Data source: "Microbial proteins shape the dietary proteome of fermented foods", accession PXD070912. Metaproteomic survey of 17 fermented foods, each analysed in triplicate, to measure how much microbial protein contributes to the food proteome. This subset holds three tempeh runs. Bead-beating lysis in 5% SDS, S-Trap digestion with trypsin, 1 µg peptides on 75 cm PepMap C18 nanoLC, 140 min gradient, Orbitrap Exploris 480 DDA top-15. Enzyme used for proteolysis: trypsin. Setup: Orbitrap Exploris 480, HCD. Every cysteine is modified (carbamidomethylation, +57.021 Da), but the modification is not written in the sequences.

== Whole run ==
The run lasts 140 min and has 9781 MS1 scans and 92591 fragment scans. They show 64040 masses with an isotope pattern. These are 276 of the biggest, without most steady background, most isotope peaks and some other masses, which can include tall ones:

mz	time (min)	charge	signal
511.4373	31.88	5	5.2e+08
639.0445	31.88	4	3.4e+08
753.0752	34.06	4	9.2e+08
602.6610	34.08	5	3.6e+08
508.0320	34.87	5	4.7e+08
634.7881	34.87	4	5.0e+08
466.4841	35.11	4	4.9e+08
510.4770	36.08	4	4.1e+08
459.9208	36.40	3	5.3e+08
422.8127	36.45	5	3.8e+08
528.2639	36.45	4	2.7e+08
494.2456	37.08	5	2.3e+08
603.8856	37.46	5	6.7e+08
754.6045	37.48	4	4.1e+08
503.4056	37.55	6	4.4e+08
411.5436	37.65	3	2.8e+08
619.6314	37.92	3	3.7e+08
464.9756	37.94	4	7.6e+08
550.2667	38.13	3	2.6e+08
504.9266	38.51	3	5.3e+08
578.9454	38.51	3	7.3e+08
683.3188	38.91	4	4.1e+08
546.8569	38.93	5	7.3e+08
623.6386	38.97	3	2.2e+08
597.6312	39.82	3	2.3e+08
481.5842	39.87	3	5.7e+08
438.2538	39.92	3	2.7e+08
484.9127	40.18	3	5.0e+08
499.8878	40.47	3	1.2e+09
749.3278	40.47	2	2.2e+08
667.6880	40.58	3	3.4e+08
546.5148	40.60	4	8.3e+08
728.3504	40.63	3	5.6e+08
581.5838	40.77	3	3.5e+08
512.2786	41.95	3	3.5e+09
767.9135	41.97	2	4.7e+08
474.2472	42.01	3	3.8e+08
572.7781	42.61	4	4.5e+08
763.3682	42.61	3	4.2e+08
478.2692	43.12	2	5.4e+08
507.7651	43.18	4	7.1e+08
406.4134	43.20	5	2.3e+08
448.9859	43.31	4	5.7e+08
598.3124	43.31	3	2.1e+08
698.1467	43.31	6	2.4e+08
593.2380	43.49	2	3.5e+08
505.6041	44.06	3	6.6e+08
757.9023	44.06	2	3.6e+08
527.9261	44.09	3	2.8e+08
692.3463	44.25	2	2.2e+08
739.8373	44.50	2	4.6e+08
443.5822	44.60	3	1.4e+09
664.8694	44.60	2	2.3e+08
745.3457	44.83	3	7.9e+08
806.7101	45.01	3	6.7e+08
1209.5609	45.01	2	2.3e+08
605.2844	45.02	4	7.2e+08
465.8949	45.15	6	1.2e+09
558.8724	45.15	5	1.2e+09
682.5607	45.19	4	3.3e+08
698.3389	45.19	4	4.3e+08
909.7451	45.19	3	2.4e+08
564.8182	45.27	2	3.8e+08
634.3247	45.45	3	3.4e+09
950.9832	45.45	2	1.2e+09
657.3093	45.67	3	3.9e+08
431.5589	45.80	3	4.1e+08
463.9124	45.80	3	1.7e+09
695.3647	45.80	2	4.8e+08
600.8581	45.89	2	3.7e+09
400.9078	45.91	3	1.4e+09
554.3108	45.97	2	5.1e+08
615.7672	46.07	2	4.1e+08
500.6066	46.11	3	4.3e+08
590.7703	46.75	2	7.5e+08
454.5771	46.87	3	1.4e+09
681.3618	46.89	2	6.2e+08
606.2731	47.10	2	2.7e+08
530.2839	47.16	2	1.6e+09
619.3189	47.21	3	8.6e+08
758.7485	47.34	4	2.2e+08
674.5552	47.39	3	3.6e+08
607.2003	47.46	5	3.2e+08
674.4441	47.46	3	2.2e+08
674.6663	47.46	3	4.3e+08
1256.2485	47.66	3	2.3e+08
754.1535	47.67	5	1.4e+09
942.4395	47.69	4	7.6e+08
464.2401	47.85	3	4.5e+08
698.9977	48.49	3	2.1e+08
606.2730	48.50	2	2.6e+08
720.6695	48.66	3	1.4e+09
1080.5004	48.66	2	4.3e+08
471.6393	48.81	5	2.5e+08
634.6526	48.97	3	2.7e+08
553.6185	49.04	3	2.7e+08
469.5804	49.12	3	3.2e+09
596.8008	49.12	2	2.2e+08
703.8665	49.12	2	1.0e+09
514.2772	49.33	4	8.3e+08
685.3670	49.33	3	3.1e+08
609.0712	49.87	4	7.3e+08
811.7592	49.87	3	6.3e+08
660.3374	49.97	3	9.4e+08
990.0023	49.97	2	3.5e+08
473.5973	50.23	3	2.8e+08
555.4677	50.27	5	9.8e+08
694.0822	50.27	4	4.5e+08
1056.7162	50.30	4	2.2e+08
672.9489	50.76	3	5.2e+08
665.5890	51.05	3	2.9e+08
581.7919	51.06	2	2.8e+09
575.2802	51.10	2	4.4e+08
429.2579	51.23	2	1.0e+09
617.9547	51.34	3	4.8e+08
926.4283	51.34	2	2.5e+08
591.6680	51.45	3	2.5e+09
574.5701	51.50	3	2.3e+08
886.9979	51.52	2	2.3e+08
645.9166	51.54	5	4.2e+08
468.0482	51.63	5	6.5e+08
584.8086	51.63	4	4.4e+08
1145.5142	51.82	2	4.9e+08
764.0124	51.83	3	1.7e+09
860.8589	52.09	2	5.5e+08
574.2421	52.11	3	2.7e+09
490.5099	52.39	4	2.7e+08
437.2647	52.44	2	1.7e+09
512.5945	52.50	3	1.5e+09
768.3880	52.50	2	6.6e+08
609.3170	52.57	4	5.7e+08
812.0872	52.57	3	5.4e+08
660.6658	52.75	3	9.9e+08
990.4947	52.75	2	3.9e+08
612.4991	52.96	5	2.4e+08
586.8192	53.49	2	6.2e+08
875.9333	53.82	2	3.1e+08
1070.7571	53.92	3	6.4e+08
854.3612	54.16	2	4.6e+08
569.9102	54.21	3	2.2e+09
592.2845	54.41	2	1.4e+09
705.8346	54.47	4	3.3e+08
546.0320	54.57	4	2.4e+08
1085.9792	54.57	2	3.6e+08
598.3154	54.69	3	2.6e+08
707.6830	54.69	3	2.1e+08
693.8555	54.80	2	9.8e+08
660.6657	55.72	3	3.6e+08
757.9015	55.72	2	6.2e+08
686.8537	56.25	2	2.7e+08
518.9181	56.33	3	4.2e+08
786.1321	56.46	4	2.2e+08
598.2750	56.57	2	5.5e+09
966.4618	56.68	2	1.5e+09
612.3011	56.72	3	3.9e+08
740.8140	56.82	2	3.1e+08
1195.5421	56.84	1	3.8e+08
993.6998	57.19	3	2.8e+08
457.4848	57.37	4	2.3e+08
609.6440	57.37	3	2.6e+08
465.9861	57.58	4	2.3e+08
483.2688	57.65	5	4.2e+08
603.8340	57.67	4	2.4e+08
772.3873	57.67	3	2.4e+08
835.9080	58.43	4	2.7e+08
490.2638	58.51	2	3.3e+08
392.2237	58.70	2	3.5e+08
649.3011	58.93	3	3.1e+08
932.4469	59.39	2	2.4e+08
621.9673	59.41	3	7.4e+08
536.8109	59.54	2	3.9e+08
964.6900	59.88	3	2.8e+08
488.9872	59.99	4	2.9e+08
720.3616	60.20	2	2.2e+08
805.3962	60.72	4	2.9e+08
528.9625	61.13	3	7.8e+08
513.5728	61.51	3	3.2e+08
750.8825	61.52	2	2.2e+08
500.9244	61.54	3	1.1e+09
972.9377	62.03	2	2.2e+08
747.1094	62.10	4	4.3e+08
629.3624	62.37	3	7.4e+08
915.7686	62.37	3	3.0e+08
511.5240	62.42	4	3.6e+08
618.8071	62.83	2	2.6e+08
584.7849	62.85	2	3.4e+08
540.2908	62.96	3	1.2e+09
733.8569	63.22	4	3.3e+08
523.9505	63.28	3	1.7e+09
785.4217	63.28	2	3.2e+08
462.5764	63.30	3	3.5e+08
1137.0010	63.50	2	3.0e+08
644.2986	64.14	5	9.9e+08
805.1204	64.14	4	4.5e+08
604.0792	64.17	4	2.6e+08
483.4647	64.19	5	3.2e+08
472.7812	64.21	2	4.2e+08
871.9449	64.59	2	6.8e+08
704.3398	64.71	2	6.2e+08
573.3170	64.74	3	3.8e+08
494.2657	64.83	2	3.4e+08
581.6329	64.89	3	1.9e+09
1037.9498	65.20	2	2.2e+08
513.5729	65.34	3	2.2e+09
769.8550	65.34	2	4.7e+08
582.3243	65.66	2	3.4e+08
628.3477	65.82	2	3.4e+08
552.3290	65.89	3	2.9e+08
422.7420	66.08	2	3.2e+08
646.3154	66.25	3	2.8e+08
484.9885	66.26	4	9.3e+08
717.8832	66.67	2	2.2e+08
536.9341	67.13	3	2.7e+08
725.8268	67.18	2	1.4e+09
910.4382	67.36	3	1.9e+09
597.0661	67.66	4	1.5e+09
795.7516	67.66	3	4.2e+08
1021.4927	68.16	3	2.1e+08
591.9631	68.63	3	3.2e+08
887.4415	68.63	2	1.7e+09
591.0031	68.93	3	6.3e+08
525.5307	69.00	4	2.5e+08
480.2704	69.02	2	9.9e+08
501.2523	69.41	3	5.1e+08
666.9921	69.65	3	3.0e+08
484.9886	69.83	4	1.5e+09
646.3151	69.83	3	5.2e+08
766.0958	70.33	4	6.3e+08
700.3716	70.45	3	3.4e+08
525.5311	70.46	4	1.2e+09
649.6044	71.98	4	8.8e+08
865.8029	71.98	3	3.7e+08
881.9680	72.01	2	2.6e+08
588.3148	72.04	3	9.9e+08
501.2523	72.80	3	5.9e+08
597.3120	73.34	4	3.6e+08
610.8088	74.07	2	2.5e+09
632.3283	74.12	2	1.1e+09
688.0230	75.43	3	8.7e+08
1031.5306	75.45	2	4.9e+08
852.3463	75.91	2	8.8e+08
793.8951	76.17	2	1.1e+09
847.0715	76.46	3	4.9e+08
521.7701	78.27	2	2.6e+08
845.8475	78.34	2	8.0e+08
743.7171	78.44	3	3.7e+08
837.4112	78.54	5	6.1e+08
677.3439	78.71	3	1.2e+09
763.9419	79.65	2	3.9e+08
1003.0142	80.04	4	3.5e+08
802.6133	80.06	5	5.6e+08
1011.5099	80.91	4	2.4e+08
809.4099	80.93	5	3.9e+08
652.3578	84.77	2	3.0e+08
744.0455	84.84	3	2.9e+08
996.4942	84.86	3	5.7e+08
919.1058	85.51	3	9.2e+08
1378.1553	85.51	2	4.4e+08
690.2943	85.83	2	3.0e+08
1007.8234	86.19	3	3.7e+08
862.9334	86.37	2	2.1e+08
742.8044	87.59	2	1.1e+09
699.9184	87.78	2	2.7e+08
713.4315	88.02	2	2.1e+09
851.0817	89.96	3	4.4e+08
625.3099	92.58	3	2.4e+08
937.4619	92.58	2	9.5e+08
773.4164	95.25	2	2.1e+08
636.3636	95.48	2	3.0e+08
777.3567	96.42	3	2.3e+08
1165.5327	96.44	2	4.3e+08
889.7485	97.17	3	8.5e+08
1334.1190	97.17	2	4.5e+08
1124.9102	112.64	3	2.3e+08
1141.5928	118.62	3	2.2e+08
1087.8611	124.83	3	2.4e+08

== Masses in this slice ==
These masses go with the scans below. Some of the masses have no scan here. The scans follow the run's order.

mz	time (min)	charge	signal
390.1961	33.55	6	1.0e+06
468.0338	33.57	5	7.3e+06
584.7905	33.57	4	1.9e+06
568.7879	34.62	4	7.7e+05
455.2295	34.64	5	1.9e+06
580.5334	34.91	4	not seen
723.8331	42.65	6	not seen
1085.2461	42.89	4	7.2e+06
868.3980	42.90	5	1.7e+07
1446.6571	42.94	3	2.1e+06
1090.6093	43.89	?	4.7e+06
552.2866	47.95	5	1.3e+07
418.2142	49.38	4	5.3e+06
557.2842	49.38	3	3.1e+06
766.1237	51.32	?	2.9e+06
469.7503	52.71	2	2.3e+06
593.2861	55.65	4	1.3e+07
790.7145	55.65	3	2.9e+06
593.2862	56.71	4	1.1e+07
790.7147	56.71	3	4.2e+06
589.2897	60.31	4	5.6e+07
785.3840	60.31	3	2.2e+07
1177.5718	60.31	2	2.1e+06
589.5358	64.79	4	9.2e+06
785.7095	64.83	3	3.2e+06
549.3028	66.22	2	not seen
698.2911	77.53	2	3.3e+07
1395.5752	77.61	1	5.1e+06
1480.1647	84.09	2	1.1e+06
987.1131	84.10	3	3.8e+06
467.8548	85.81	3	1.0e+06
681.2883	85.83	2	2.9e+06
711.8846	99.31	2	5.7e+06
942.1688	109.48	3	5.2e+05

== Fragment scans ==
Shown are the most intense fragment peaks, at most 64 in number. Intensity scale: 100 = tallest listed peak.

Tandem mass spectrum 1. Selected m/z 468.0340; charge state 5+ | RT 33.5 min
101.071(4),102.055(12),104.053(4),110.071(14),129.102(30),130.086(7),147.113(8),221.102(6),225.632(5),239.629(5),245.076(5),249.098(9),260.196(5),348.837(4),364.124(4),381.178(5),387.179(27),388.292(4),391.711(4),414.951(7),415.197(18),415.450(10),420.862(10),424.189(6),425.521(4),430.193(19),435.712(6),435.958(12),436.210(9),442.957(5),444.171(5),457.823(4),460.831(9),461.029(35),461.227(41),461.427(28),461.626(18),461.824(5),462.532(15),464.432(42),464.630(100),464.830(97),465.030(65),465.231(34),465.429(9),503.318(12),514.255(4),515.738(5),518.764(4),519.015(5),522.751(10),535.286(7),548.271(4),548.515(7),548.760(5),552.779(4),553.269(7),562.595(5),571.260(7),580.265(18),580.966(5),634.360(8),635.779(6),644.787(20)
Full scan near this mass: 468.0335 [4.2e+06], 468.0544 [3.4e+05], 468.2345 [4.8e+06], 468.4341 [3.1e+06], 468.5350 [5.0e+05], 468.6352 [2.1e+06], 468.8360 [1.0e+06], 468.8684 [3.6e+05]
Candidate sequences:
- QHDQSHGDQNEKKGIMDKIK: 90%
Fragment ions: 147.11 -> y1, 260.20 -> y2, 388.29 -> y3, 503.32 -> y4, 634.36 -> y5, 535.29 -> y14^3, 129.10 -> y1-18, 130.09 -> y1-17, 249.10 -> b2-17, 364.12 -> b3-17, 444.17 -> b8-18^2, 101.07 -> a1, 464.43 -> precursor-18^5, 464.63 -> precursor-17^5, 102.06 -> imm(E), 104.05 -> imm(M), 110.07 -> imm(H), 464.83 -> precursor-17^5 13C, 465.03 -> precursor-17^5 13C2, 465.23 -> precursor-17^5 13C3

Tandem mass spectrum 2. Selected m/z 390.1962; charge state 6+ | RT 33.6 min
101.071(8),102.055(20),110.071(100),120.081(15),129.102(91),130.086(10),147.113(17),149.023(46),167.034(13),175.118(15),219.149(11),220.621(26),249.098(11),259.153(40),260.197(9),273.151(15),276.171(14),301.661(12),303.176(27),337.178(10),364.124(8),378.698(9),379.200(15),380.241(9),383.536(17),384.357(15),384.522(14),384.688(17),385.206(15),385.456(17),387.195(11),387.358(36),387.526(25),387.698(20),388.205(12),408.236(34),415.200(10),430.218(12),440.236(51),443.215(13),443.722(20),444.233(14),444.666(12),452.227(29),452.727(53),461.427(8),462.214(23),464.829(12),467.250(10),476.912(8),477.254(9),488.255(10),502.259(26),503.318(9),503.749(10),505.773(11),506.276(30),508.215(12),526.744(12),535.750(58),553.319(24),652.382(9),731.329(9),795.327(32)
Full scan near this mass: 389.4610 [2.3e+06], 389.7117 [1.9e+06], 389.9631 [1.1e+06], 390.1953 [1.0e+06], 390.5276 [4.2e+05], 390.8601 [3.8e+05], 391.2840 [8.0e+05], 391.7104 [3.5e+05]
Same neutral mass as scan 1, at another charge and at about the same time. Recurring here: scan 1's y1, y2 and y4.
Candidate sequences:
- QHDQSHGDQNEKKGIMDKIK: 60%
Fragment ions: 147.11 -> y1, 260.20 -> y2, 503.32 -> y4, 652.38 -> y11^2, 129.10 -> y1-18, 130.09 -> y1-17, 249.10 -> b2-17, 364.12 -> b3-17, 444.67 -> b8-17^2, 101.07 -> a1, 387.20 -> precursor-18^6, 387.36 -> precursor-17^6, 102.06 -> imm(E), 110.07 -> imm(H), 387.53 -> precursor-17^6 13C

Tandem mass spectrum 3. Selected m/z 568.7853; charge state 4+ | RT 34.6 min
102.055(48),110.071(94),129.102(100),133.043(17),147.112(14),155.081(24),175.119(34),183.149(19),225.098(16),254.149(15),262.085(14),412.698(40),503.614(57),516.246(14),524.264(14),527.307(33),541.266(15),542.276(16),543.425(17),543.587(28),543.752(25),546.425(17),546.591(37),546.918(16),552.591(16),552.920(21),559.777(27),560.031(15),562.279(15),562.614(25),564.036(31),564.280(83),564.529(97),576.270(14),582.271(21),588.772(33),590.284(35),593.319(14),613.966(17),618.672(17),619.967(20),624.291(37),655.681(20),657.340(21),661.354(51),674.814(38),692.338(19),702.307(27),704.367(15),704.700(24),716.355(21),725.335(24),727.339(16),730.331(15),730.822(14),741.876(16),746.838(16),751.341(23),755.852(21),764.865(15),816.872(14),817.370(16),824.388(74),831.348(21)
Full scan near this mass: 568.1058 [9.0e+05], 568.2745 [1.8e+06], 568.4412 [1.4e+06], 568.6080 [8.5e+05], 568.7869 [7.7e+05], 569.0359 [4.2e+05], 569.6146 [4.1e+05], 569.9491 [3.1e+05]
Candidate sequences:
- REETGEEKQSSLEEISKHR: 90%
Fragment ions: 175.12 -> y1, 527.31 -> y4, 593.32 -> y10^2, 657.34 -> y11^2, 516.25 -> b4, 702.31 -> b6, 831.35 -> b7, 816.87 -> b14^2, 564.28 -> precursor-18^4, 564.53 -> precursor-17^4, 102.06 -> imm(E), 110.07 -> imm(H), 817.37 -> b14^2 13C

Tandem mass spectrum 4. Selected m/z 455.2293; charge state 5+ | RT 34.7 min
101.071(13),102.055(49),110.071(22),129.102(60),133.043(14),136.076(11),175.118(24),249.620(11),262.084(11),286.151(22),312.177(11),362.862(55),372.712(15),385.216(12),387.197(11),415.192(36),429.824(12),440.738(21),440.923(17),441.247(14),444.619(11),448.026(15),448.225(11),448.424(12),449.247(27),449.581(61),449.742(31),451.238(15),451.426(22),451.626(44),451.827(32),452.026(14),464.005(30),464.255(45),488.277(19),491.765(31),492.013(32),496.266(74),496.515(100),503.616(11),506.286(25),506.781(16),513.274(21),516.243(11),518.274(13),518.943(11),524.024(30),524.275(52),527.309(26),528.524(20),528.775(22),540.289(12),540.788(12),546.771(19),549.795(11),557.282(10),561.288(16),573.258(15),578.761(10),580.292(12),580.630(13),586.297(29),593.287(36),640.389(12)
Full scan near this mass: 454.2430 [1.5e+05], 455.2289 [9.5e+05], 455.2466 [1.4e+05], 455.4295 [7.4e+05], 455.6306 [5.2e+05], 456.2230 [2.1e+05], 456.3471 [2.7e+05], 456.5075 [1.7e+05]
The same neutral mass as scan 3, at another charge and at about the same time. The peaks in common include scan 3's b4, y1 and y4.
Candidate sequences:
- REETGEEKQSSLEEISKHR: 99%
Fragment ions: 175.12 -> y1, 312.18 -> y2, 527.31 -> y4, 640.39 -> y5, 385.22 -> y6^2, 449.74 -> y7^2, 506.29 -> y8^2, 549.80 -> y9^2, 524.28 -> y13^3, 586.30 -> y15^3, 286.15 -> b2, 415.19 -> b3, 516.24 -> b4, 573.26 -> b5, 440.74 -> y7-18^2, 540.79 -> y9-18^2, 249.62 -> b4-18^2, 578.76 -> b10-18^2, 387.20 -> a3, 451.63 -> precursor-18^5, 451.83 -> precursor-17^5, 101.07 -> imm(Q), 102.06 -> imm(E), 110.07 -> imm(H), 452.03 -> precursor-17^5 13C

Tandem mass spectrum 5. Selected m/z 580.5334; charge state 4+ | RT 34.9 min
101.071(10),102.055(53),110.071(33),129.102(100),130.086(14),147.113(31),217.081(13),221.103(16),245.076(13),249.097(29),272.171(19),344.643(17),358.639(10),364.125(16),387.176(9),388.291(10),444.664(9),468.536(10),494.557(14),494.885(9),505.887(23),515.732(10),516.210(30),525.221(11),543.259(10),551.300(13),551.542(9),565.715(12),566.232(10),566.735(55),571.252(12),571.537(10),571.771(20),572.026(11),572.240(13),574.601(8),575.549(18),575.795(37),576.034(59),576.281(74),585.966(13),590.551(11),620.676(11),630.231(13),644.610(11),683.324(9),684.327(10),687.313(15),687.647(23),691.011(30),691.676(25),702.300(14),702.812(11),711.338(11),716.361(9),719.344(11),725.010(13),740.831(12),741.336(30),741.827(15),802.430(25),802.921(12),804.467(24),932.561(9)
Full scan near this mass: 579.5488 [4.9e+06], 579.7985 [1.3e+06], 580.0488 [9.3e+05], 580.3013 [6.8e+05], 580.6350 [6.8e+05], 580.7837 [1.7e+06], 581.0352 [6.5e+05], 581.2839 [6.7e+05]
Candidate sequences:
- [-17.0265]-QHDQSHGDQNEKKGIMDKIK: 99%
Fragment ions: 147.11 -> y1, 388.29 -> y3, 804.47 -> y7, 932.56 -> y8, 802.43 -> y14^2, 691.01 -> y18^3, 249.10 -> b2, 364.13 -> b3, 358.64 -> b6^2, 444.66 -> b8^2, 565.72 -> b10^2, 630.23 -> b11^2, 505.89 -> b13^3, 644.61 -> b17^3, 687.31 -> b18^3, 725.01 -> b19^3, 129.10 -> y1-18, 130.09 -> y1-17, 221.10 -> a2, 576.03 -> precursor-18^4, 576.28 -> precursor-17^4, 101.07 -> imm(Q), 102.06 -> imm(E), 110.07 -> imm(H), 687.65 -> b18^3 13C

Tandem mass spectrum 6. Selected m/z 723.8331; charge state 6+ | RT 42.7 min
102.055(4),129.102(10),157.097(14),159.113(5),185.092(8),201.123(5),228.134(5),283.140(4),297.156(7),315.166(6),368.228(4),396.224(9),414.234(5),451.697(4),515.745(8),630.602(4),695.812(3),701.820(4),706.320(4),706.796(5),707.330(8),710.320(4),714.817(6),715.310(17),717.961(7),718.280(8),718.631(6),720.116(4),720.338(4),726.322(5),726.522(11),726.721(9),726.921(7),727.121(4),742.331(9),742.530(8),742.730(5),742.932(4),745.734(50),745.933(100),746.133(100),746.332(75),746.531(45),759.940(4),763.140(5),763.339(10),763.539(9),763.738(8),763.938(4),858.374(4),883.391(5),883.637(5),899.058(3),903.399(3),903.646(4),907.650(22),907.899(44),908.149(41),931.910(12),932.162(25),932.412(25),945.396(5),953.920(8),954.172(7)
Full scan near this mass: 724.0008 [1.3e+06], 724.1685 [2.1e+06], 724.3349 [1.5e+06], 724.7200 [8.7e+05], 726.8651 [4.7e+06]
Candidate sequences:
- GGLSVISPPTEEQQQRPEEEEKPDCDEKDKHCQSQSR: 60%
Fragment ions: 451.70 -> y7^2, 515.75 -> y8^2, 945.40 -> y15^2, 630.60 -> y15^3, 228.13 -> b3, 315.17 -> b4, 414.23 -> b5, 297.16 -> b4-18, 396.22 -> b5-18, 102.06 -> imm(E)

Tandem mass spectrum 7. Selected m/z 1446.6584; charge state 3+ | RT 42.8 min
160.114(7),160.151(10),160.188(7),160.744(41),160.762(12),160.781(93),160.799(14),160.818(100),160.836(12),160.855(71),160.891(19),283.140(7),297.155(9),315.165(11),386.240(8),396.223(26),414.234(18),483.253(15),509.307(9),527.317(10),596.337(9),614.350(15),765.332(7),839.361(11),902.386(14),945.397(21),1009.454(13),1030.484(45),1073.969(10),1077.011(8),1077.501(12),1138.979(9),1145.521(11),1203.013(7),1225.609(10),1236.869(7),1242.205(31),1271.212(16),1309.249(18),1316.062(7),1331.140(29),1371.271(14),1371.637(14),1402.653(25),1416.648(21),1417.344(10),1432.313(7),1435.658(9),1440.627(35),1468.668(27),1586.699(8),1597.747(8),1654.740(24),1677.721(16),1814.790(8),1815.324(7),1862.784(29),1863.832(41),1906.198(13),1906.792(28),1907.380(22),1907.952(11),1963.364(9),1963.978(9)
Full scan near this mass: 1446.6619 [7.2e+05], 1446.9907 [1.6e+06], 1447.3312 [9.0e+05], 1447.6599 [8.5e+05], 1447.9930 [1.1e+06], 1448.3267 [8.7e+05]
Candidate sequences:
- GGLSVISPPTEEQQQRPEEEEKPDCDEKDKHCQSQSR: 90%
Fragment ions: 765.33 -> y6, 902.39 -> y7, 1030.48 -> y8, 1145.52 -> y9, 1402.65 -> y11, 1677.72 -> y13, 839.36 -> y13^2, 945.40 -> y15^2, 1009.45 -> y16^2, 1073.97 -> y17^2, 1203.01 -> y19^2, 1316.06 -> y21^2, 1862.78 -> y30^2, 315.17 -> b4, 414.23 -> b5, 527.32 -> b6, 614.35 -> b7, 1331.14 -> b24^2, 1468.67 -> b26^2, 1654.74 -> b29^2, 297.16 -> b4-18, 396.22 -> b5-18, 509.31 -> b6-18, 596.34 -> b7-18, 386.24 -> a5

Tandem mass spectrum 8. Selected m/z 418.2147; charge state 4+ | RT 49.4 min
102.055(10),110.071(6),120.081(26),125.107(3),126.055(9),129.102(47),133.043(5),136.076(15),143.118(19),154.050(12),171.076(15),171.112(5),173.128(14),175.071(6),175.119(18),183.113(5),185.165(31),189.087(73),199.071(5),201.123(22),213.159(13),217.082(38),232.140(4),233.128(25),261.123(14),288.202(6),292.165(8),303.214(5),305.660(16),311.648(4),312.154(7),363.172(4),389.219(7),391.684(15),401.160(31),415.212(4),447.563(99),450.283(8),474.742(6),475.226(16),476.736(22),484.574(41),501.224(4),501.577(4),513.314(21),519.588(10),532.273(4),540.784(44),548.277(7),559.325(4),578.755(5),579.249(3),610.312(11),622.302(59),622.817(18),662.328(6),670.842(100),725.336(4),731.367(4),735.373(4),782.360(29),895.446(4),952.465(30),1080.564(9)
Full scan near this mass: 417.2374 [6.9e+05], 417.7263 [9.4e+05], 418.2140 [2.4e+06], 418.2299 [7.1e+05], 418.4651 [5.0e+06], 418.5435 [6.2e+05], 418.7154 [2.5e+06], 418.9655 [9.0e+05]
Candidate sequences:
- LSEPYKGIGDCFKR: 99%
Fragment ions: 175.12 -> y1, 303.21 -> y2, 450.28 -> y3, 610.31 -> y4, 305.66 -> y4^2, 725.34 -> y5, 363.17 -> y5^2, 782.36 -> y6, 391.68 -> y6^2, 895.45 -> y7, 952.47 -> y8, 476.74 -> y8^2, 1080.56 -> y9, 540.78 -> y9^2, 415.21 -> y10^3, 670.84 -> y11^2, 447.56 -> y11^3, 519.59 -> y13^3, 201.12 -> b2, 532.27 -> y9-17^2, 662.33 -> y11-17^2, 183.11 -> b2-18, 312.15 -> b3-18, 173.13 -> a2, 143.12 -> internal-GI-28, 171.11 -> internal-GI, 189.09 -> internal-SE-28, 199.07 -> internal-SE-18, 217.08 -> internal-SE, 233.13 -> internal-PY-28, 261.12 -> internal-PY, 292.17 -> internal-YK, 389.22 -> internal-PYK, 559.33 -> internal-PYKGI, 102.06 -> imm(E), 120.08 -> imm(F), 133.04 -> imm(C(cam)), 136.08 -> imm(Y)

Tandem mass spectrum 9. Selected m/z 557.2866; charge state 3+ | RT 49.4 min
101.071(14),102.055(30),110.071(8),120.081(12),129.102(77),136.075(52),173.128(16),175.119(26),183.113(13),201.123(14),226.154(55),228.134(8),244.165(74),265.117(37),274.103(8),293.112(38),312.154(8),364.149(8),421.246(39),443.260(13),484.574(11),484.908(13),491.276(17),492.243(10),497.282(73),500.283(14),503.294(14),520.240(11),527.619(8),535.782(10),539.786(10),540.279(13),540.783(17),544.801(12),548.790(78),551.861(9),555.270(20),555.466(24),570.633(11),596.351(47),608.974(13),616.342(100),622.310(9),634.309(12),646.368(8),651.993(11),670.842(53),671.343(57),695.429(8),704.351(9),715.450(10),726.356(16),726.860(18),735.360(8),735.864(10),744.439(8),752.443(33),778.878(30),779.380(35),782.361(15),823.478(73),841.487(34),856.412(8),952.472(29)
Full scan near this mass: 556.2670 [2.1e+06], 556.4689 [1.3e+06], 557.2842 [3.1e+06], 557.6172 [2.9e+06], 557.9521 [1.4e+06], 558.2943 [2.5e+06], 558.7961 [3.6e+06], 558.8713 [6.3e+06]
The same neutral mass as scan 8, at another charge and at about the same time. Shared peaks include that scan's b2, y1, y6, y8, y9^2 and y11^2.
Candidate sequences:
- LSEPYKGIGDCFKR: 90%
Fragment ions: 175.12 -> y1, 782.36 -> y6, 952.47 -> y8, 540.78 -> y9^2, 622.31 -> y10^2, 670.84 -> y11^2, 735.36 -> y12^2, 778.88 -> y13^2, 201.12 -> b2, 726.36 -> y12-18^2, 183.11 -> b2-18, 312.15 -> b3-18, 173.13 -> a2, 228.13 -> internal-GIG, 616.34 -> internal-PYKGIG, 102.06 -> imm(E), 120.08 -> imm(F), 136.08 -> imm(Y), 671.34 -> y11^2 13C, 726.86 -> y12-18^2 13C, 735.86 -> y12^2 13C, 779.38 -> y13^2 13C

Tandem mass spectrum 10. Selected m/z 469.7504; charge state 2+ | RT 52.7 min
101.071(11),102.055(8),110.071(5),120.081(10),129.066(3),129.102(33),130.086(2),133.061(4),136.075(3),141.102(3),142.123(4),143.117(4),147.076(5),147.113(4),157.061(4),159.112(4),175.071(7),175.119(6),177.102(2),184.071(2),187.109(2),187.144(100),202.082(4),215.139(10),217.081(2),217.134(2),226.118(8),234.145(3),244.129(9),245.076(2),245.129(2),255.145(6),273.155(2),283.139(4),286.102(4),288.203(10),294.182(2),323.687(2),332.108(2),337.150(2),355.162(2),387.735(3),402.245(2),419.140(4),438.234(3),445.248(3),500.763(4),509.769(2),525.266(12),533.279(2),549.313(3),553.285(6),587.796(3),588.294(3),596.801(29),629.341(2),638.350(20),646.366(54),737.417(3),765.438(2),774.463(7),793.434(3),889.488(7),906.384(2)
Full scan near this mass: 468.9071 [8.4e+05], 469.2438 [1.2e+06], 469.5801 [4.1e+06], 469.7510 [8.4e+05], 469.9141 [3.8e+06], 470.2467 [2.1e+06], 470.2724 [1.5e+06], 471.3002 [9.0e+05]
Candidate sequences:
- GGSVLSGFSK: 90%
Fragment ions: 147.11 -> y1, 234.15 -> y2, 438.23 -> y4, 525.27 -> y5, 638.35 -> y6, 737.42 -> y7, 202.08 -> b3, 129.10 -> y1-18, 130.09 -> y1-17, 184.07 -> b3-18, 283.14 -> b4-18, 120.08 -> imm(F)

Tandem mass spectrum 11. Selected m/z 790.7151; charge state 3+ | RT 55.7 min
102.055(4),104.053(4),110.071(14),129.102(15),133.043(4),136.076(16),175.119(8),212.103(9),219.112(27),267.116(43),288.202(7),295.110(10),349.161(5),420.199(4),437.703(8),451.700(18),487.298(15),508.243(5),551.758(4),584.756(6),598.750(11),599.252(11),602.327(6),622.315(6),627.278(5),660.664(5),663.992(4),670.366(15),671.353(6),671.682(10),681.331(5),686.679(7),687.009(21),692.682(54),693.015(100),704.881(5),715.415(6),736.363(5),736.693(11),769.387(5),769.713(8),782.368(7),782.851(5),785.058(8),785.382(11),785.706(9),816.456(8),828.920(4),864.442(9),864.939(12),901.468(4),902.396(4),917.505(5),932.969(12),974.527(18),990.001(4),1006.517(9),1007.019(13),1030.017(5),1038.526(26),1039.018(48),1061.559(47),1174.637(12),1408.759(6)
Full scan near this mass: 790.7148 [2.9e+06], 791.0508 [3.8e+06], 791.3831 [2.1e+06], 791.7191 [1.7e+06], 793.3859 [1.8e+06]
Candidate sequences:
- YMPNHAM[+15.9949]TPHISGTTIDAQLR: 99%
Fragment ions: 175.12 -> y1, 288.20 -> y2, 487.30 -> y4, 602.33 -> y5, 715.42 -> y6, 816.46 -> y7, 917.51 -> y8, 974.53 -> y9, 1061.56 -> y10, 1174.64 -> y11, 1408.76 -> y13, 704.88 -> y13^2, 828.92 -> y15^2, 864.44 -> y16^2, 932.97 -> y17^2, 990.00 -> y18^2, 1038.53 -> y19^2, 692.68 -> y19^3, 736.36 -> y20^3, 295.11 -> b2, 598.75 -> b10^2, 1006.52 -> y19-64^2, 1030.02 -> y19-17^2, 267.12 -> a2, 769.39 -> precursor-64^3, 349.16 -> internal-PNH, 420.20 -> internal-PNHA, 104.05 -> imm(M), 110.07 -> imm(H), 136.08 -> imm(Y), 599.25 -> b10^2 13C, 693.02 -> y19^3 13C, 736.69 -> y20^3 13C, 864.94 -> y16^2 13C, 1007.02 -> y19-64^2 13C, 1039.02 -> y19^2 13C

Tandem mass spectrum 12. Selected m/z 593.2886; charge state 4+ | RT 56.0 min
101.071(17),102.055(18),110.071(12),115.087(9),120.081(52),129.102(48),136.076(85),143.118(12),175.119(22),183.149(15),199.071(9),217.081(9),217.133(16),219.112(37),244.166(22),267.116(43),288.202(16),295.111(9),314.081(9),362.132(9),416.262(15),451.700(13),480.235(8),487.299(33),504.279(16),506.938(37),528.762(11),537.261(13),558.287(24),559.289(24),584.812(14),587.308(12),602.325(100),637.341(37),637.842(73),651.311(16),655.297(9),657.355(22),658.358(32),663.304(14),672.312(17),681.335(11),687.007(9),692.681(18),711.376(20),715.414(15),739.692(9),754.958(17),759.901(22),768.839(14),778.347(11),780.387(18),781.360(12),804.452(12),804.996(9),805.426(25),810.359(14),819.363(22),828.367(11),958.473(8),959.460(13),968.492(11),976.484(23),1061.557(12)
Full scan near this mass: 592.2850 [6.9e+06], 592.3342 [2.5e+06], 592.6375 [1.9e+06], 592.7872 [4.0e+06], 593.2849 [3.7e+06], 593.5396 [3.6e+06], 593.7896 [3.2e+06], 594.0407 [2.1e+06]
Same neutral mass as scan 11, in a different charge state and at about the same time. The peaks in common include scan 11's b2, y1, y2, y4, y5, y6, y10 and y19^3.
Candidate sequences:
- YMPNHAM[+15.9949]TPHISGTTIDAQLR: 85%
Fragment ions: 175.12 -> y1, 288.20 -> y2, 416.26 -> y3, 487.30 -> y4, 602.33 -> y5, 715.41 -> y6, 1061.56 -> y10, 692.68 -> y19^3, 295.11 -> b2, 655.30 -> b11^2, 828.37 -> b15^2, 768.84 -> b14-18^2, 819.36 -> b15-18^2, 267.12 -> a2, 101.07 -> imm(Q), 110.07 -> imm(H), 136.08 -> imm(Y)

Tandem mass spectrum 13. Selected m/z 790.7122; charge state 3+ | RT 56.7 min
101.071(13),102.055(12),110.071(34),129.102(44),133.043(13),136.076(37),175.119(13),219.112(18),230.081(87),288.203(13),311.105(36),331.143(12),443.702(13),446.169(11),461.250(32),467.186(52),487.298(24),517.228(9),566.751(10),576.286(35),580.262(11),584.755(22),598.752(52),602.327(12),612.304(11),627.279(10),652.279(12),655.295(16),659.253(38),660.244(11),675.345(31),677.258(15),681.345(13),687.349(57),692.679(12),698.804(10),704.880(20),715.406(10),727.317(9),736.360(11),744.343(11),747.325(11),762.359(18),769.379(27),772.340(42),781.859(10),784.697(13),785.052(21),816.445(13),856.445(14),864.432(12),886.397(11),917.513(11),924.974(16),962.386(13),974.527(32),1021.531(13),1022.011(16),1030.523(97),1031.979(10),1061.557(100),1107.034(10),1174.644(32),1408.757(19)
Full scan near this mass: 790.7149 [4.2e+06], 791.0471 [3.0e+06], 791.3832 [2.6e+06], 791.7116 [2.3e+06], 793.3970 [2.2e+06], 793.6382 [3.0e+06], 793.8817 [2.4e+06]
The same precursor as scan 11. A modification may sit on another residue here, which would move the fragments between the two sites. Recurring here: that scan's y7, y8, y9, y10, y11, y13, y13^2 and y20^3.
Candidate sequences:
- YM[+15.9949]PNHAMTPHISGTTIDAQLR: 99%
Fragment ions: 175.12 -> y1, 288.20 -> y2, 487.30 -> y4, 602.33 -> y5, 715.41 -> y6, 816.45 -> y7, 917.51 -> y8, 974.53 -> y9, 1061.56 -> y10, 1174.64 -> y11, 1408.76 -> y13, 704.88 -> y13^2, 856.45 -> y16^2, 924.97 -> y17^2, 1030.52 -> y19^2, 687.35 -> y19^3, 736.36 -> y20^3, 311.11 -> b2, 659.25 -> b5, 962.39 -> b8, 598.75 -> b10^2, 655.30 -> b11^2, 698.80 -> b12^2, 727.32 -> b13^2, 1022.01 -> y19-17^2, 769.38 -> precursor-64^3, 785.05 -> precursor-17^3, 101.07 -> imm(Q), 110.07 -> imm(H), 136.08 -> imm(Y)

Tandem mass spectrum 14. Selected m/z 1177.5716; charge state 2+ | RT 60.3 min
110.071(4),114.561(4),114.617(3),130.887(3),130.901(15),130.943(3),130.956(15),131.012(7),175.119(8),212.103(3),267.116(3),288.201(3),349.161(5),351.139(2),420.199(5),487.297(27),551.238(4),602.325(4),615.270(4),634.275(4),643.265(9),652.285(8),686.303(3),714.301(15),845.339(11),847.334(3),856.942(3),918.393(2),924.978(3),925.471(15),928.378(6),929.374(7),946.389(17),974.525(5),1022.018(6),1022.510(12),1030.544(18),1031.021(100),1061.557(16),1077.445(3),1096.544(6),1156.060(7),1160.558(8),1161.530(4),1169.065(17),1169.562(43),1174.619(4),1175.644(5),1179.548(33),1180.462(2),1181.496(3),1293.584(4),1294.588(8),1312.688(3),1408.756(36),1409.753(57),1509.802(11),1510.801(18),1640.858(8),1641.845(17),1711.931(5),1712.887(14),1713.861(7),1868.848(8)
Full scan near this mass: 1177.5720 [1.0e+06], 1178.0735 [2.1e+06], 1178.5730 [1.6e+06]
Against scan 13, this peptide measures about 15.99 Da lighter. The peaks in common include that scan's y1, y2, y4, y5, y9, y10, y13 and y17^2. Shifted by that mass: scan 13's b5 to 643.27, b8 to 946.39.
Candidate sequences:
- YMPNHAMTPHISGTTIDAQLR: 99%
Fragment ions: 175.12 -> y1, 288.20 -> y2, 487.30 -> y4, 602.33 -> y5, 974.53 -> y9, 1061.56 -> y10, 1408.76 -> y13, 1509.80 -> y14, 924.98 -> y17^2, 643.27 -> b5, 714.30 -> b6, 845.34 -> b7, 946.39 -> b8, 1293.58 -> b11, 928.38 -> b8-18, 267.12 -> a2, 615.27 -> a5, 686.30 -> a6, 918.39 -> a8, 1169.07 -> precursor-17^2, 349.16 -> internal-PNH, 420.20 -> internal-PNHA, 551.24 -> internal-PNHAM, 652.29 -> internal-PNHAMT, 110.07 -> imm(H), 929.37 -> b8-18 13C, 1169.56 -> precursor-17^2 13C, 1409.75 -> y13 13C, 1510.80 -> y14 13C

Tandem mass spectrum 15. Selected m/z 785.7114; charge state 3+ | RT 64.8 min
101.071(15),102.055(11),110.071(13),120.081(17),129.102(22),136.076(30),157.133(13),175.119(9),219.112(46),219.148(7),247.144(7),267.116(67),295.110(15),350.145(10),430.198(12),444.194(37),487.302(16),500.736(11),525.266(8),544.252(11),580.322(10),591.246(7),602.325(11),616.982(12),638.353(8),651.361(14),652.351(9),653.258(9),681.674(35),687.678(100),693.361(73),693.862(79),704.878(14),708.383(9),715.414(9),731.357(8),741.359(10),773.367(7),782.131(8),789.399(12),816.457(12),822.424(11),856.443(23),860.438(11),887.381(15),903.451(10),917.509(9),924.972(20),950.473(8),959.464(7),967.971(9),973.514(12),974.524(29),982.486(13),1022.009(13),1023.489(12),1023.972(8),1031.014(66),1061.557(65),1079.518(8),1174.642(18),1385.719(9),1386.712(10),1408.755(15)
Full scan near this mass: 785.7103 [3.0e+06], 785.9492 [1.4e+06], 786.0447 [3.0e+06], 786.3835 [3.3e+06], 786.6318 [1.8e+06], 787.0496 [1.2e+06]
Relative to scan 14, this peptide measures about 0.98 Da heavier. Recurring here: scan 14's y1, y4, y5, y9, y10, y13 and y17^2.
Candidate sequences:
- YMPN[+0.9840]HAMTPHISGTTIDAQLR: 99%
Fragment ions: 175.12 -> y1, 487.30 -> y4, 602.33 -> y5, 715.41 -> y6, 816.46 -> y7, 917.51 -> y8, 974.52 -> y9, 1061.56 -> y10, 1174.64 -> y11, 1408.76 -> y13, 704.88 -> y13^2, 856.44 -> y16^2, 924.97 -> y17^2, 982.49 -> y18^2, 1031.01 -> y19^2, 687.68 -> y19^3, 731.36 -> y20^3, 295.11 -> b2, 591.25 -> b10^2, 1022.01 -> y19-18^2, 267.12 -> a2, 350.15 -> internal-PN[+0.9840]H, 101.07 -> imm(Q), 110.07 -> imm(H), 136.08 -> imm(Y)

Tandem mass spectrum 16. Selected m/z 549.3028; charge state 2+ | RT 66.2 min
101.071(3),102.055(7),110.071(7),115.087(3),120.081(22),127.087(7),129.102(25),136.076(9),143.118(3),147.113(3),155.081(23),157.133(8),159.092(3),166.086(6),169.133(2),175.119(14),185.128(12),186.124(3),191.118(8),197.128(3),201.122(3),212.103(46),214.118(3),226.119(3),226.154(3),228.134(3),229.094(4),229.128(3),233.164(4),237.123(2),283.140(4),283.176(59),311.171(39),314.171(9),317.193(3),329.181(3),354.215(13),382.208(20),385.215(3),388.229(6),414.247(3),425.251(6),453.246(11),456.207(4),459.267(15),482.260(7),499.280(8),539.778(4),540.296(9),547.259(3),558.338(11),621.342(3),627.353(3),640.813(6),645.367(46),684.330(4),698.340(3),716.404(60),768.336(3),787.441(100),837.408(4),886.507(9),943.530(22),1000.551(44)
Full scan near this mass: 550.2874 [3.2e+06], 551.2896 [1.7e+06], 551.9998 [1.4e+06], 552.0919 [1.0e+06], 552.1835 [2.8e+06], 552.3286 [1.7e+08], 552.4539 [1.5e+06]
Candidate sequences:
- PGGVAASVAAAAR: 99%
Fragment ions: 175.12 -> y1, 317.19 -> y3, 388.23 -> y4, 459.27 -> y5, 558.34 -> y6, 645.37 -> y7, 716.40 -> y8, 787.44 -> y9, 886.51 -> y10, 943.53 -> y11, 1000.55 -> y12, 155.08 -> b2, 212.10 -> b3, 311.17 -> b4, 382.21 -> b5, 453.25 -> b6, 229.13 -> y2-17, 627.35 -> y7-18, 385.22 -> y9-18^2, 127.09 -> a2, 283.18 -> a4, 354.22 -> a5, 425.25 -> a6, 540.30 -> precursor-18^2, 214.12 -> internal-GGV, 228.13 -> internal-GVA, 329.18 -> internal-VAAS

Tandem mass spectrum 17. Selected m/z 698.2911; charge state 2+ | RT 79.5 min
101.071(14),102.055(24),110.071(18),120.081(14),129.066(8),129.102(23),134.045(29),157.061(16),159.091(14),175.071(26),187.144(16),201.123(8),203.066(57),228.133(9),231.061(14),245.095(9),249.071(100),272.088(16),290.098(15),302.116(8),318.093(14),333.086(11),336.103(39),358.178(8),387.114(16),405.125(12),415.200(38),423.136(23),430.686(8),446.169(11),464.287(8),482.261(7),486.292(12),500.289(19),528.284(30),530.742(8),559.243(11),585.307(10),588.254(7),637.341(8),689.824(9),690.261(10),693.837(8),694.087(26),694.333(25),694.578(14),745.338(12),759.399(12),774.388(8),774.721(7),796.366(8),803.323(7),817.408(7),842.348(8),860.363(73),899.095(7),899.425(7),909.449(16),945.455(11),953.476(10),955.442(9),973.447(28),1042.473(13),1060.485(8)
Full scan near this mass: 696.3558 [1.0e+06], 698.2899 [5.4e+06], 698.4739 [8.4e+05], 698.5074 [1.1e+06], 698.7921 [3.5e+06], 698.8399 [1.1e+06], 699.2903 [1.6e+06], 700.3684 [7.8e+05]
Candidate sequences:
- LGPM[+15.9949]IGCDLSSDD: 99%
Fragment ions: 134.05 -> y1, 249.07 -> y2, 336.10 -> y3, 423.14 -> y4, 415.20 -> b4, 528.28 -> b5, 585.31 -> b6, 745.34 -> b7, 860.36 -> b8, 973.45 -> b9, 1060.49 -> b10, 231.06 -> y2-18, 318.09 -> y3-18, 405.13 -> y4-18, 464.29 -> b5-64, 796.37 -> b8-64, 842.35 -> b8-18, 909.45 -> b9-64, 955.44 -> b9-18, 1042.47 -> b10-18, 500.29 -> a5, 945.46 -> a9, 157.06 -> internal-SS-18, 175.07 -> internal-SS, 201.12 -> internal-LS, 203.07 -> internal-SD, 245.10 -> internal-PM[+15.9949], 272.09 -> internal-SSD-18, 290.10 -> internal-SSD, 302.12 -> internal-GPM[+15.9949], 333.09 -> internal-GCD, 358.18 -> internal-PM[+15.9949]I, 446.17 -> internal-IGCD, 690.26 -> internal-PM[+15.9949]IGCD

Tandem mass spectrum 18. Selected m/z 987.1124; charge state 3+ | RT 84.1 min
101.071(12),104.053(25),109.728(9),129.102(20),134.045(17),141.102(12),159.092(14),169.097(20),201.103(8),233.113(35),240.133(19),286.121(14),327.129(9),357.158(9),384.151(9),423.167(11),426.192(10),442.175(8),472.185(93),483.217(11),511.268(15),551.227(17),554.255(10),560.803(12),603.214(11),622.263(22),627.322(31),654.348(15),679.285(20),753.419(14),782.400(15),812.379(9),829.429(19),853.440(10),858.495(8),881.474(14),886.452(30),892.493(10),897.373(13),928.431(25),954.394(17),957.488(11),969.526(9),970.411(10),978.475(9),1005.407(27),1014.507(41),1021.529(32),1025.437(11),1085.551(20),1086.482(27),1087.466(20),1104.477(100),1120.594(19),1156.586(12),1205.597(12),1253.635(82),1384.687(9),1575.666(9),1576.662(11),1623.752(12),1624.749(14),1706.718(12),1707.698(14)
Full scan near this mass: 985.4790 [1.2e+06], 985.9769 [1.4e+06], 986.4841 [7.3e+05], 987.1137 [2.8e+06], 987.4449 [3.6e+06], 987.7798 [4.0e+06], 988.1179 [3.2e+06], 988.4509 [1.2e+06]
Candidate sequences:
- MYQGAAGPGGDVPMGADMPAAGAGPKIEEVD: 99%
Fragment ions: 134.05 -> y1, 233.11 -> y2, 829.43 -> y7, 886.45 -> y8, 957.49 -> y9, 1014.51 -> y10, 1085.55 -> y11, 1156.59 -> y12, 1253.64 -> y13, 627.32 -> y13^2, 1384.69 -> y14, 928.43 -> y19^2, 423.17 -> b3, 551.23 -> b5, 622.26 -> b6, 679.29 -> b7, 1005.41 -> b11, 1104.48 -> b12, 1575.67 -> b17, 141.10 -> internal-PA-28, 169.10 -> internal-PA, 240.13 -> internal-PAA, 286.12 -> internal-PMG, 327.13 -> internal-PGGD, 357.16 -> internal-PMGA, 472.19 -> internal-PMGAD, 101.07 -> imm(Q), 104.05 -> imm(M), 1576.66 -> b17 13C

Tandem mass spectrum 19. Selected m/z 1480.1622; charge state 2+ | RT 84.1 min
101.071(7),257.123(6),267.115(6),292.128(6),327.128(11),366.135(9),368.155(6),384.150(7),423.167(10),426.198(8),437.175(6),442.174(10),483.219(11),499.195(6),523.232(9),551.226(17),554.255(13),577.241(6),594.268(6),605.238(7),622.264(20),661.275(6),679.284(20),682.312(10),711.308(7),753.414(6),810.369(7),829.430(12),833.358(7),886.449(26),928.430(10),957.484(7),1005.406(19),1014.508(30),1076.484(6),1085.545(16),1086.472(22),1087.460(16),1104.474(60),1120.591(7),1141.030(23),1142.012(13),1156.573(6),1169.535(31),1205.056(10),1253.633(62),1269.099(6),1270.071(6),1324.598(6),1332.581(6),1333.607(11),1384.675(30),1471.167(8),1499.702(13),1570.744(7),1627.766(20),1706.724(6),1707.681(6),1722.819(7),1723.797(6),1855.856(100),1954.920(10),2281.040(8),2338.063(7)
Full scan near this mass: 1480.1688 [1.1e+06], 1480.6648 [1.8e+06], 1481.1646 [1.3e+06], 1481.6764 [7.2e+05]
The same neutral mass as scan 18, at another charge and at about the same time. Shared peaks include scan 18's y8, y9, y10, y11, y12, y13, y14 and y19^2.
Candidate sequences:
- MYQGAAGPGGDVPMGADMPAAGAGPKIEEVD: 99%
Fragment ions: 829.43 -> y7, 886.45 -> y8, 957.48 -> y9, 1014.51 -> y10, 1085.55 -> y11, 1156.57 -> y12, 1253.63 -> y13, 1384.68 -> y14, 1499.70 -> y15, 1570.74 -> y16, 1627.77 -> y17, 1855.86 -> y19, 928.43 -> y19^2, 1954.92 -> y20, 2281.04 -> y24, 1141.03 -> y24^2, 2338.06 -> y25, 1169.54 -> y25^2, 1205.06 -> y26^2, 423.17 -> b3, 551.23 -> b5, 622.26 -> b6, 679.28 -> b7, 833.36 -> b9, 1005.41 -> b11, 1104.47 -> b12, 1324.60 -> y29-17^2, 605.24 -> b6-17, 661.28 -> b7-18, 1086.47 -> b12-18, 267.12 -> a2, 523.23 -> a5, 594.27 -> a6, 1076.48 -> a12, 1471.17 -> precursor-18^2, 257.12 -> internal-QGA, 292.13 -> internal-YQ, 327.13 -> internal-PGGD, 426.20 -> internal-PGGDV, 101.07 -> imm(Q)

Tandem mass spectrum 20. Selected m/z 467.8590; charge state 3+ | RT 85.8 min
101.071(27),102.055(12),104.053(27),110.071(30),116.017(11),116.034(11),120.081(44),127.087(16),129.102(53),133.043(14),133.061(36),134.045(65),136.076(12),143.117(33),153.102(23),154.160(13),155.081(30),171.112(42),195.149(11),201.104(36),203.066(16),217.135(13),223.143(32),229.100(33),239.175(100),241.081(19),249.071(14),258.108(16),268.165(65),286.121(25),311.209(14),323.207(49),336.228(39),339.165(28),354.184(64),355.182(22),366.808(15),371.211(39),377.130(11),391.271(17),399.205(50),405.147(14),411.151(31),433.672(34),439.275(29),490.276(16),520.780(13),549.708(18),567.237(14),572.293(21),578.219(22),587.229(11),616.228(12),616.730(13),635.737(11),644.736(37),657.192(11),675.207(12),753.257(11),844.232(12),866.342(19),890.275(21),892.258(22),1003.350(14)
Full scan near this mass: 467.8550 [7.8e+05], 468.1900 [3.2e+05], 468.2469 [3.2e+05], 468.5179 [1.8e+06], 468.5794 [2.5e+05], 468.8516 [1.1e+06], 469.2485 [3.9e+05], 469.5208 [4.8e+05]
Relative to scan 17, this peptide measures about 5.99 Da heavier. The peaks in common include scan 17's y1 and y2. Shifted by that mass: that scan's b8 to 866.34.
Candidate sequences:
- LGPMIGCDLSSDD and a sodium ion in place of a proton (+21.982 Da), position not fixed by the fragments: 90%
Fragment ions: 134.05 -> y1, 249.07 -> y2, 890.28 -> y8, 1003.35 -> y9, 171.11 -> b2, 268.17 -> b3, 399.21 -> b4, 866.34 -> b8, 116.03 -> y1-18, 153.10 -> b2-18, 143.12 -> a2, 371.21 -> a4, 286.12 -> internal-GPM, 104.05 -> imm(M), 133.04 -> imm(C(cam))

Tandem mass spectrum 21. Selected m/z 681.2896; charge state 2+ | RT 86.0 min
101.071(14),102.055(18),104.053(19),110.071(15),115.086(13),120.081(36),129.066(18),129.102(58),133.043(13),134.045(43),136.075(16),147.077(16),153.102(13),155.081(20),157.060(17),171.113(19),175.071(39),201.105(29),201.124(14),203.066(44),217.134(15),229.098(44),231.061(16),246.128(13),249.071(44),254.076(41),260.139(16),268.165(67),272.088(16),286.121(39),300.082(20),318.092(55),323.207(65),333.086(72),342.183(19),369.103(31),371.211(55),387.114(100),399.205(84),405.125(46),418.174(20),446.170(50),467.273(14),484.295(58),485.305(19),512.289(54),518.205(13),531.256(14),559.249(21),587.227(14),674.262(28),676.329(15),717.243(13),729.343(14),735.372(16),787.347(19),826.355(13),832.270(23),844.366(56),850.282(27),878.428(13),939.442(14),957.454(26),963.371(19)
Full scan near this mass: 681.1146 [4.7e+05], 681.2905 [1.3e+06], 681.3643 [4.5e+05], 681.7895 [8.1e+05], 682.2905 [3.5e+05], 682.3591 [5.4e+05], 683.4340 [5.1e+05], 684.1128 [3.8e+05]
Compared with scan 20, the neutral mass is about 39.99 Da lighter. The peaks in common include that scan's b2, b3, b4, y1 and y2. Shifted by that mass: scan 20's y8 to 850.28, y9 to 963.37.
Candidate sequences:
- LGPMIGCDLSS[-18.0106]DD: 85%
Fragment ions: 134.05 -> y1, 249.07 -> y2, 318.09 -> y3, 405.13 -> y4, 518.21 -> y5, 850.28 -> y8, 963.37 -> y9, 171.11 -> b2, 268.17 -> b3, 399.21 -> b4, 512.29 -> b5, 729.34 -> b7, 844.37 -> b8, 957.45 -> b9, 231.06 -> y2-18, 300.08 -> y3-18, 387.11 -> y4-18, 832.27 -> y8-18, 153.10 -> b2-18, 826.36 -> b8-18, 939.44 -> b9-18, 371.21 -> a4, 484.30 -> a5, 129.07 -> internal-SS[-18.0106]-28, 155.08 -> internal-GP, 157.06 -> internal-SS[-18.0106], 201.11 -> internal-PM-28, 201.12 -> internal-LS, 229.10 -> internal-PM, 254.08 -> internal-SS[-18.0106]D-18, 272.09 -> internal-SS[-18.0106]D, 286.12 -> internal-GPM, 333.09 -> internal-GCD, 342.18 -> internal-PMI, 446.17 -> internal-IGCD, 674.26 -> internal-PMIGCD, 104.05 -> imm(M), 133.04 -> imm(C(cam))

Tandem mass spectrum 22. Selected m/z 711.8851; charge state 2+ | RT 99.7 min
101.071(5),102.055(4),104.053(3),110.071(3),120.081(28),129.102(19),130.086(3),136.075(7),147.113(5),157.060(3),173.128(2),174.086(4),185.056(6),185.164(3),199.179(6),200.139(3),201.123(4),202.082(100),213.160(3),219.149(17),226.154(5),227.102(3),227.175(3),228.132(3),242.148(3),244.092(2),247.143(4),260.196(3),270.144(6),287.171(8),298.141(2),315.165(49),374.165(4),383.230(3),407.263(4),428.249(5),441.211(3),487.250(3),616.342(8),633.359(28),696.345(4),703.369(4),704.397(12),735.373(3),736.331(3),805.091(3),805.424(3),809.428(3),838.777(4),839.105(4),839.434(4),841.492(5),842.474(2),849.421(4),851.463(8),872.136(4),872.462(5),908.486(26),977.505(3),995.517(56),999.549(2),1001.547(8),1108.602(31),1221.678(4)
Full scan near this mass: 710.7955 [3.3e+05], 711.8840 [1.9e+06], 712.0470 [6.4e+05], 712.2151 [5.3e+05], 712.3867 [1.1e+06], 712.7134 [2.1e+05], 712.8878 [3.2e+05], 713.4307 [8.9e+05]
Candidate sequences:
- SNILSGFAPEFLK: 99%
Fragment ions: 147.11 -> y1, 260.20 -> y2, 407.26 -> y3, 633.36 -> y5, 704.40 -> y6, 851.46 -> y7, 908.49 -> y8, 995.52 -> y9, 1108.60 -> y10, 1221.68 -> y11, 202.08 -> b2, 315.17 -> b3, 428.25 -> b4, 129.10 -> y1-18, 130.09 -> y1-17, 977.51 -> y9-18, 185.06 -> b2-17, 298.14 -> b3-17, 174.09 -> a2, 287.17 -> a3, 703.37 -> precursor-17^2, 173.13 -> internal-LS-28, 199.18 -> internal-IL-28, 200.14 -> internal-NI-28, 201.12 -> internal-LS, 227.10 -> internal-PE, 227.18 -> internal-IL, 228.13 -> internal-NI, 487.25 -> internal-PEFL, 102.06 -> imm(E), 120.08 -> imm(F)

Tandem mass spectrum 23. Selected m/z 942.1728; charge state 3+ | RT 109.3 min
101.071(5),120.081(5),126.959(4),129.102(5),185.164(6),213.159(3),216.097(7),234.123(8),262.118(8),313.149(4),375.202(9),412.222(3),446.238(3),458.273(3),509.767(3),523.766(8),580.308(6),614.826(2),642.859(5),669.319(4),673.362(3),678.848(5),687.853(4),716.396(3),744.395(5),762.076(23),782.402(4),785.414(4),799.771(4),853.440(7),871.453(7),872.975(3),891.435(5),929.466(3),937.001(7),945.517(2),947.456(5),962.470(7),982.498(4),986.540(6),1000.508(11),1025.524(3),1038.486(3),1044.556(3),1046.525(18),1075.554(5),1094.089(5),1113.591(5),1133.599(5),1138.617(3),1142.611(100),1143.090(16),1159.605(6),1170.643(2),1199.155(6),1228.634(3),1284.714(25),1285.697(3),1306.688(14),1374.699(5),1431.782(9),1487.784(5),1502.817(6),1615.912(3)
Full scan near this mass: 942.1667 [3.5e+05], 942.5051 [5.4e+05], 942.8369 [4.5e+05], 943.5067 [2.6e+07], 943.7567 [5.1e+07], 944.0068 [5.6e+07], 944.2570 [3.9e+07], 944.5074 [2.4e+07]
Candidate sequences:
- IPLVSFTGSSKVGLMVQQTVNERFGK via the M+2 peak: 45%
- GGGGGFGIGIGIGIGVGVGVGAGAGKGVGVGGGGGGK via the M+1 peak: 10%
The evidence is split between these peptides.
Fragment ions, assuming the first: 853.44 -> y15^2, 1306.69 -> y24^2, 871.45 -> y24^3, 872.98 -> b17^2, 937.00 -> b18^2, 1094.09 -> b21^2, 129.10 -> y1-18, 101.07 -> imm(Q), 120.08 -> imm(F)

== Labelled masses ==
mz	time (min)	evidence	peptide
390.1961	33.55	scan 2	QHDQSHGDQNEKKGIMDKIK (uncertain)
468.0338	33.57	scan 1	QHDQSHGDQNEKKGIMDKIK
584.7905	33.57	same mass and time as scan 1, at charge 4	QHDQSHGDQNEKKGIMDKIK
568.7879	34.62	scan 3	REETGEEKQSSLEEISKHR
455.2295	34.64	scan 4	REETGEEKQSSLEEISKHR
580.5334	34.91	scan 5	[-17.0265]-QHDQSHGDQNEKKGIMDKIK
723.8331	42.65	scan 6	GGLSVISPPTEEQQQRPEEEEKPDCDEKDKHCQSQSR (uncertain)
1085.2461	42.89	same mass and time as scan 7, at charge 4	GGLSVISPPTEEQQQRPEEEEKPDCDEKDKHCQSQSR
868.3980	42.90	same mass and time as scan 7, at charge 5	GGLSVISPPTEEQQQRPEEEEKPDCDEKDKHCQSQSR
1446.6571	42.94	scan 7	GGLSVISPPTEEQQQRPEEEEKPDCDEKDKHCQSQSR
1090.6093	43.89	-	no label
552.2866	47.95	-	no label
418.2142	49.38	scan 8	LSEPYKGIGDCFKR
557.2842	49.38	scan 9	LSEPYKGIGDCFKR
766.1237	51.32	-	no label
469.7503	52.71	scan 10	GGSVLSGFSK
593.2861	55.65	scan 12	YMPNHAM[+15.9949]TPHISGTTIDAQLR
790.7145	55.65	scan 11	YMPNHAM[+15.9949]TPHISGTTIDAQLR
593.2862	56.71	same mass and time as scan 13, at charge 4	YM[+15.9949]PNHAMTPHISGTTIDAQLR
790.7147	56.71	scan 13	YM[+15.9949]PNHAMTPHISGTTIDAQLR
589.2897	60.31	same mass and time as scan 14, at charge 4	YMPNHAMTPHISGTTIDAQLR
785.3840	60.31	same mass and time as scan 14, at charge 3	YMPNHAMTPHISGTTIDAQLR
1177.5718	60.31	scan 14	YMPNHAMTPHISGTTIDAQLR
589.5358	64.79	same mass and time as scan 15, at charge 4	YMPN[+0.9840]HAMTPHISGTTIDAQLR
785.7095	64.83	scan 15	YMPN[+0.9840]HAMTPHISGTTIDAQLR
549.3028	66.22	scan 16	PGGVAASVAAAAR
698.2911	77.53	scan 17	LGPM[+15.9949]IGCDLSSDD
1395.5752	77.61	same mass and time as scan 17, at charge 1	LGPM[+15.9949]IGCDLSSDD
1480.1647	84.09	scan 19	MYQGAAGPGGDVPMGADMPAAGAGPKIEEVD
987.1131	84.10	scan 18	MYQGAAGPGGDVPMGADMPAAGAGPKIEEVD
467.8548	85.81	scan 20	LGPMIGCDLSSDD + a sodium ion in place of a proton (+21.982 Da) (site open)
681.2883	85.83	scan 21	LGPMIGCDLSS[-18.0106]DD
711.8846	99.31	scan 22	SNILSGFAPEFLK
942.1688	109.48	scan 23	IPLVSFTGSSKVGLMVQQTVNERFGK via the M+2 peak (only a guess)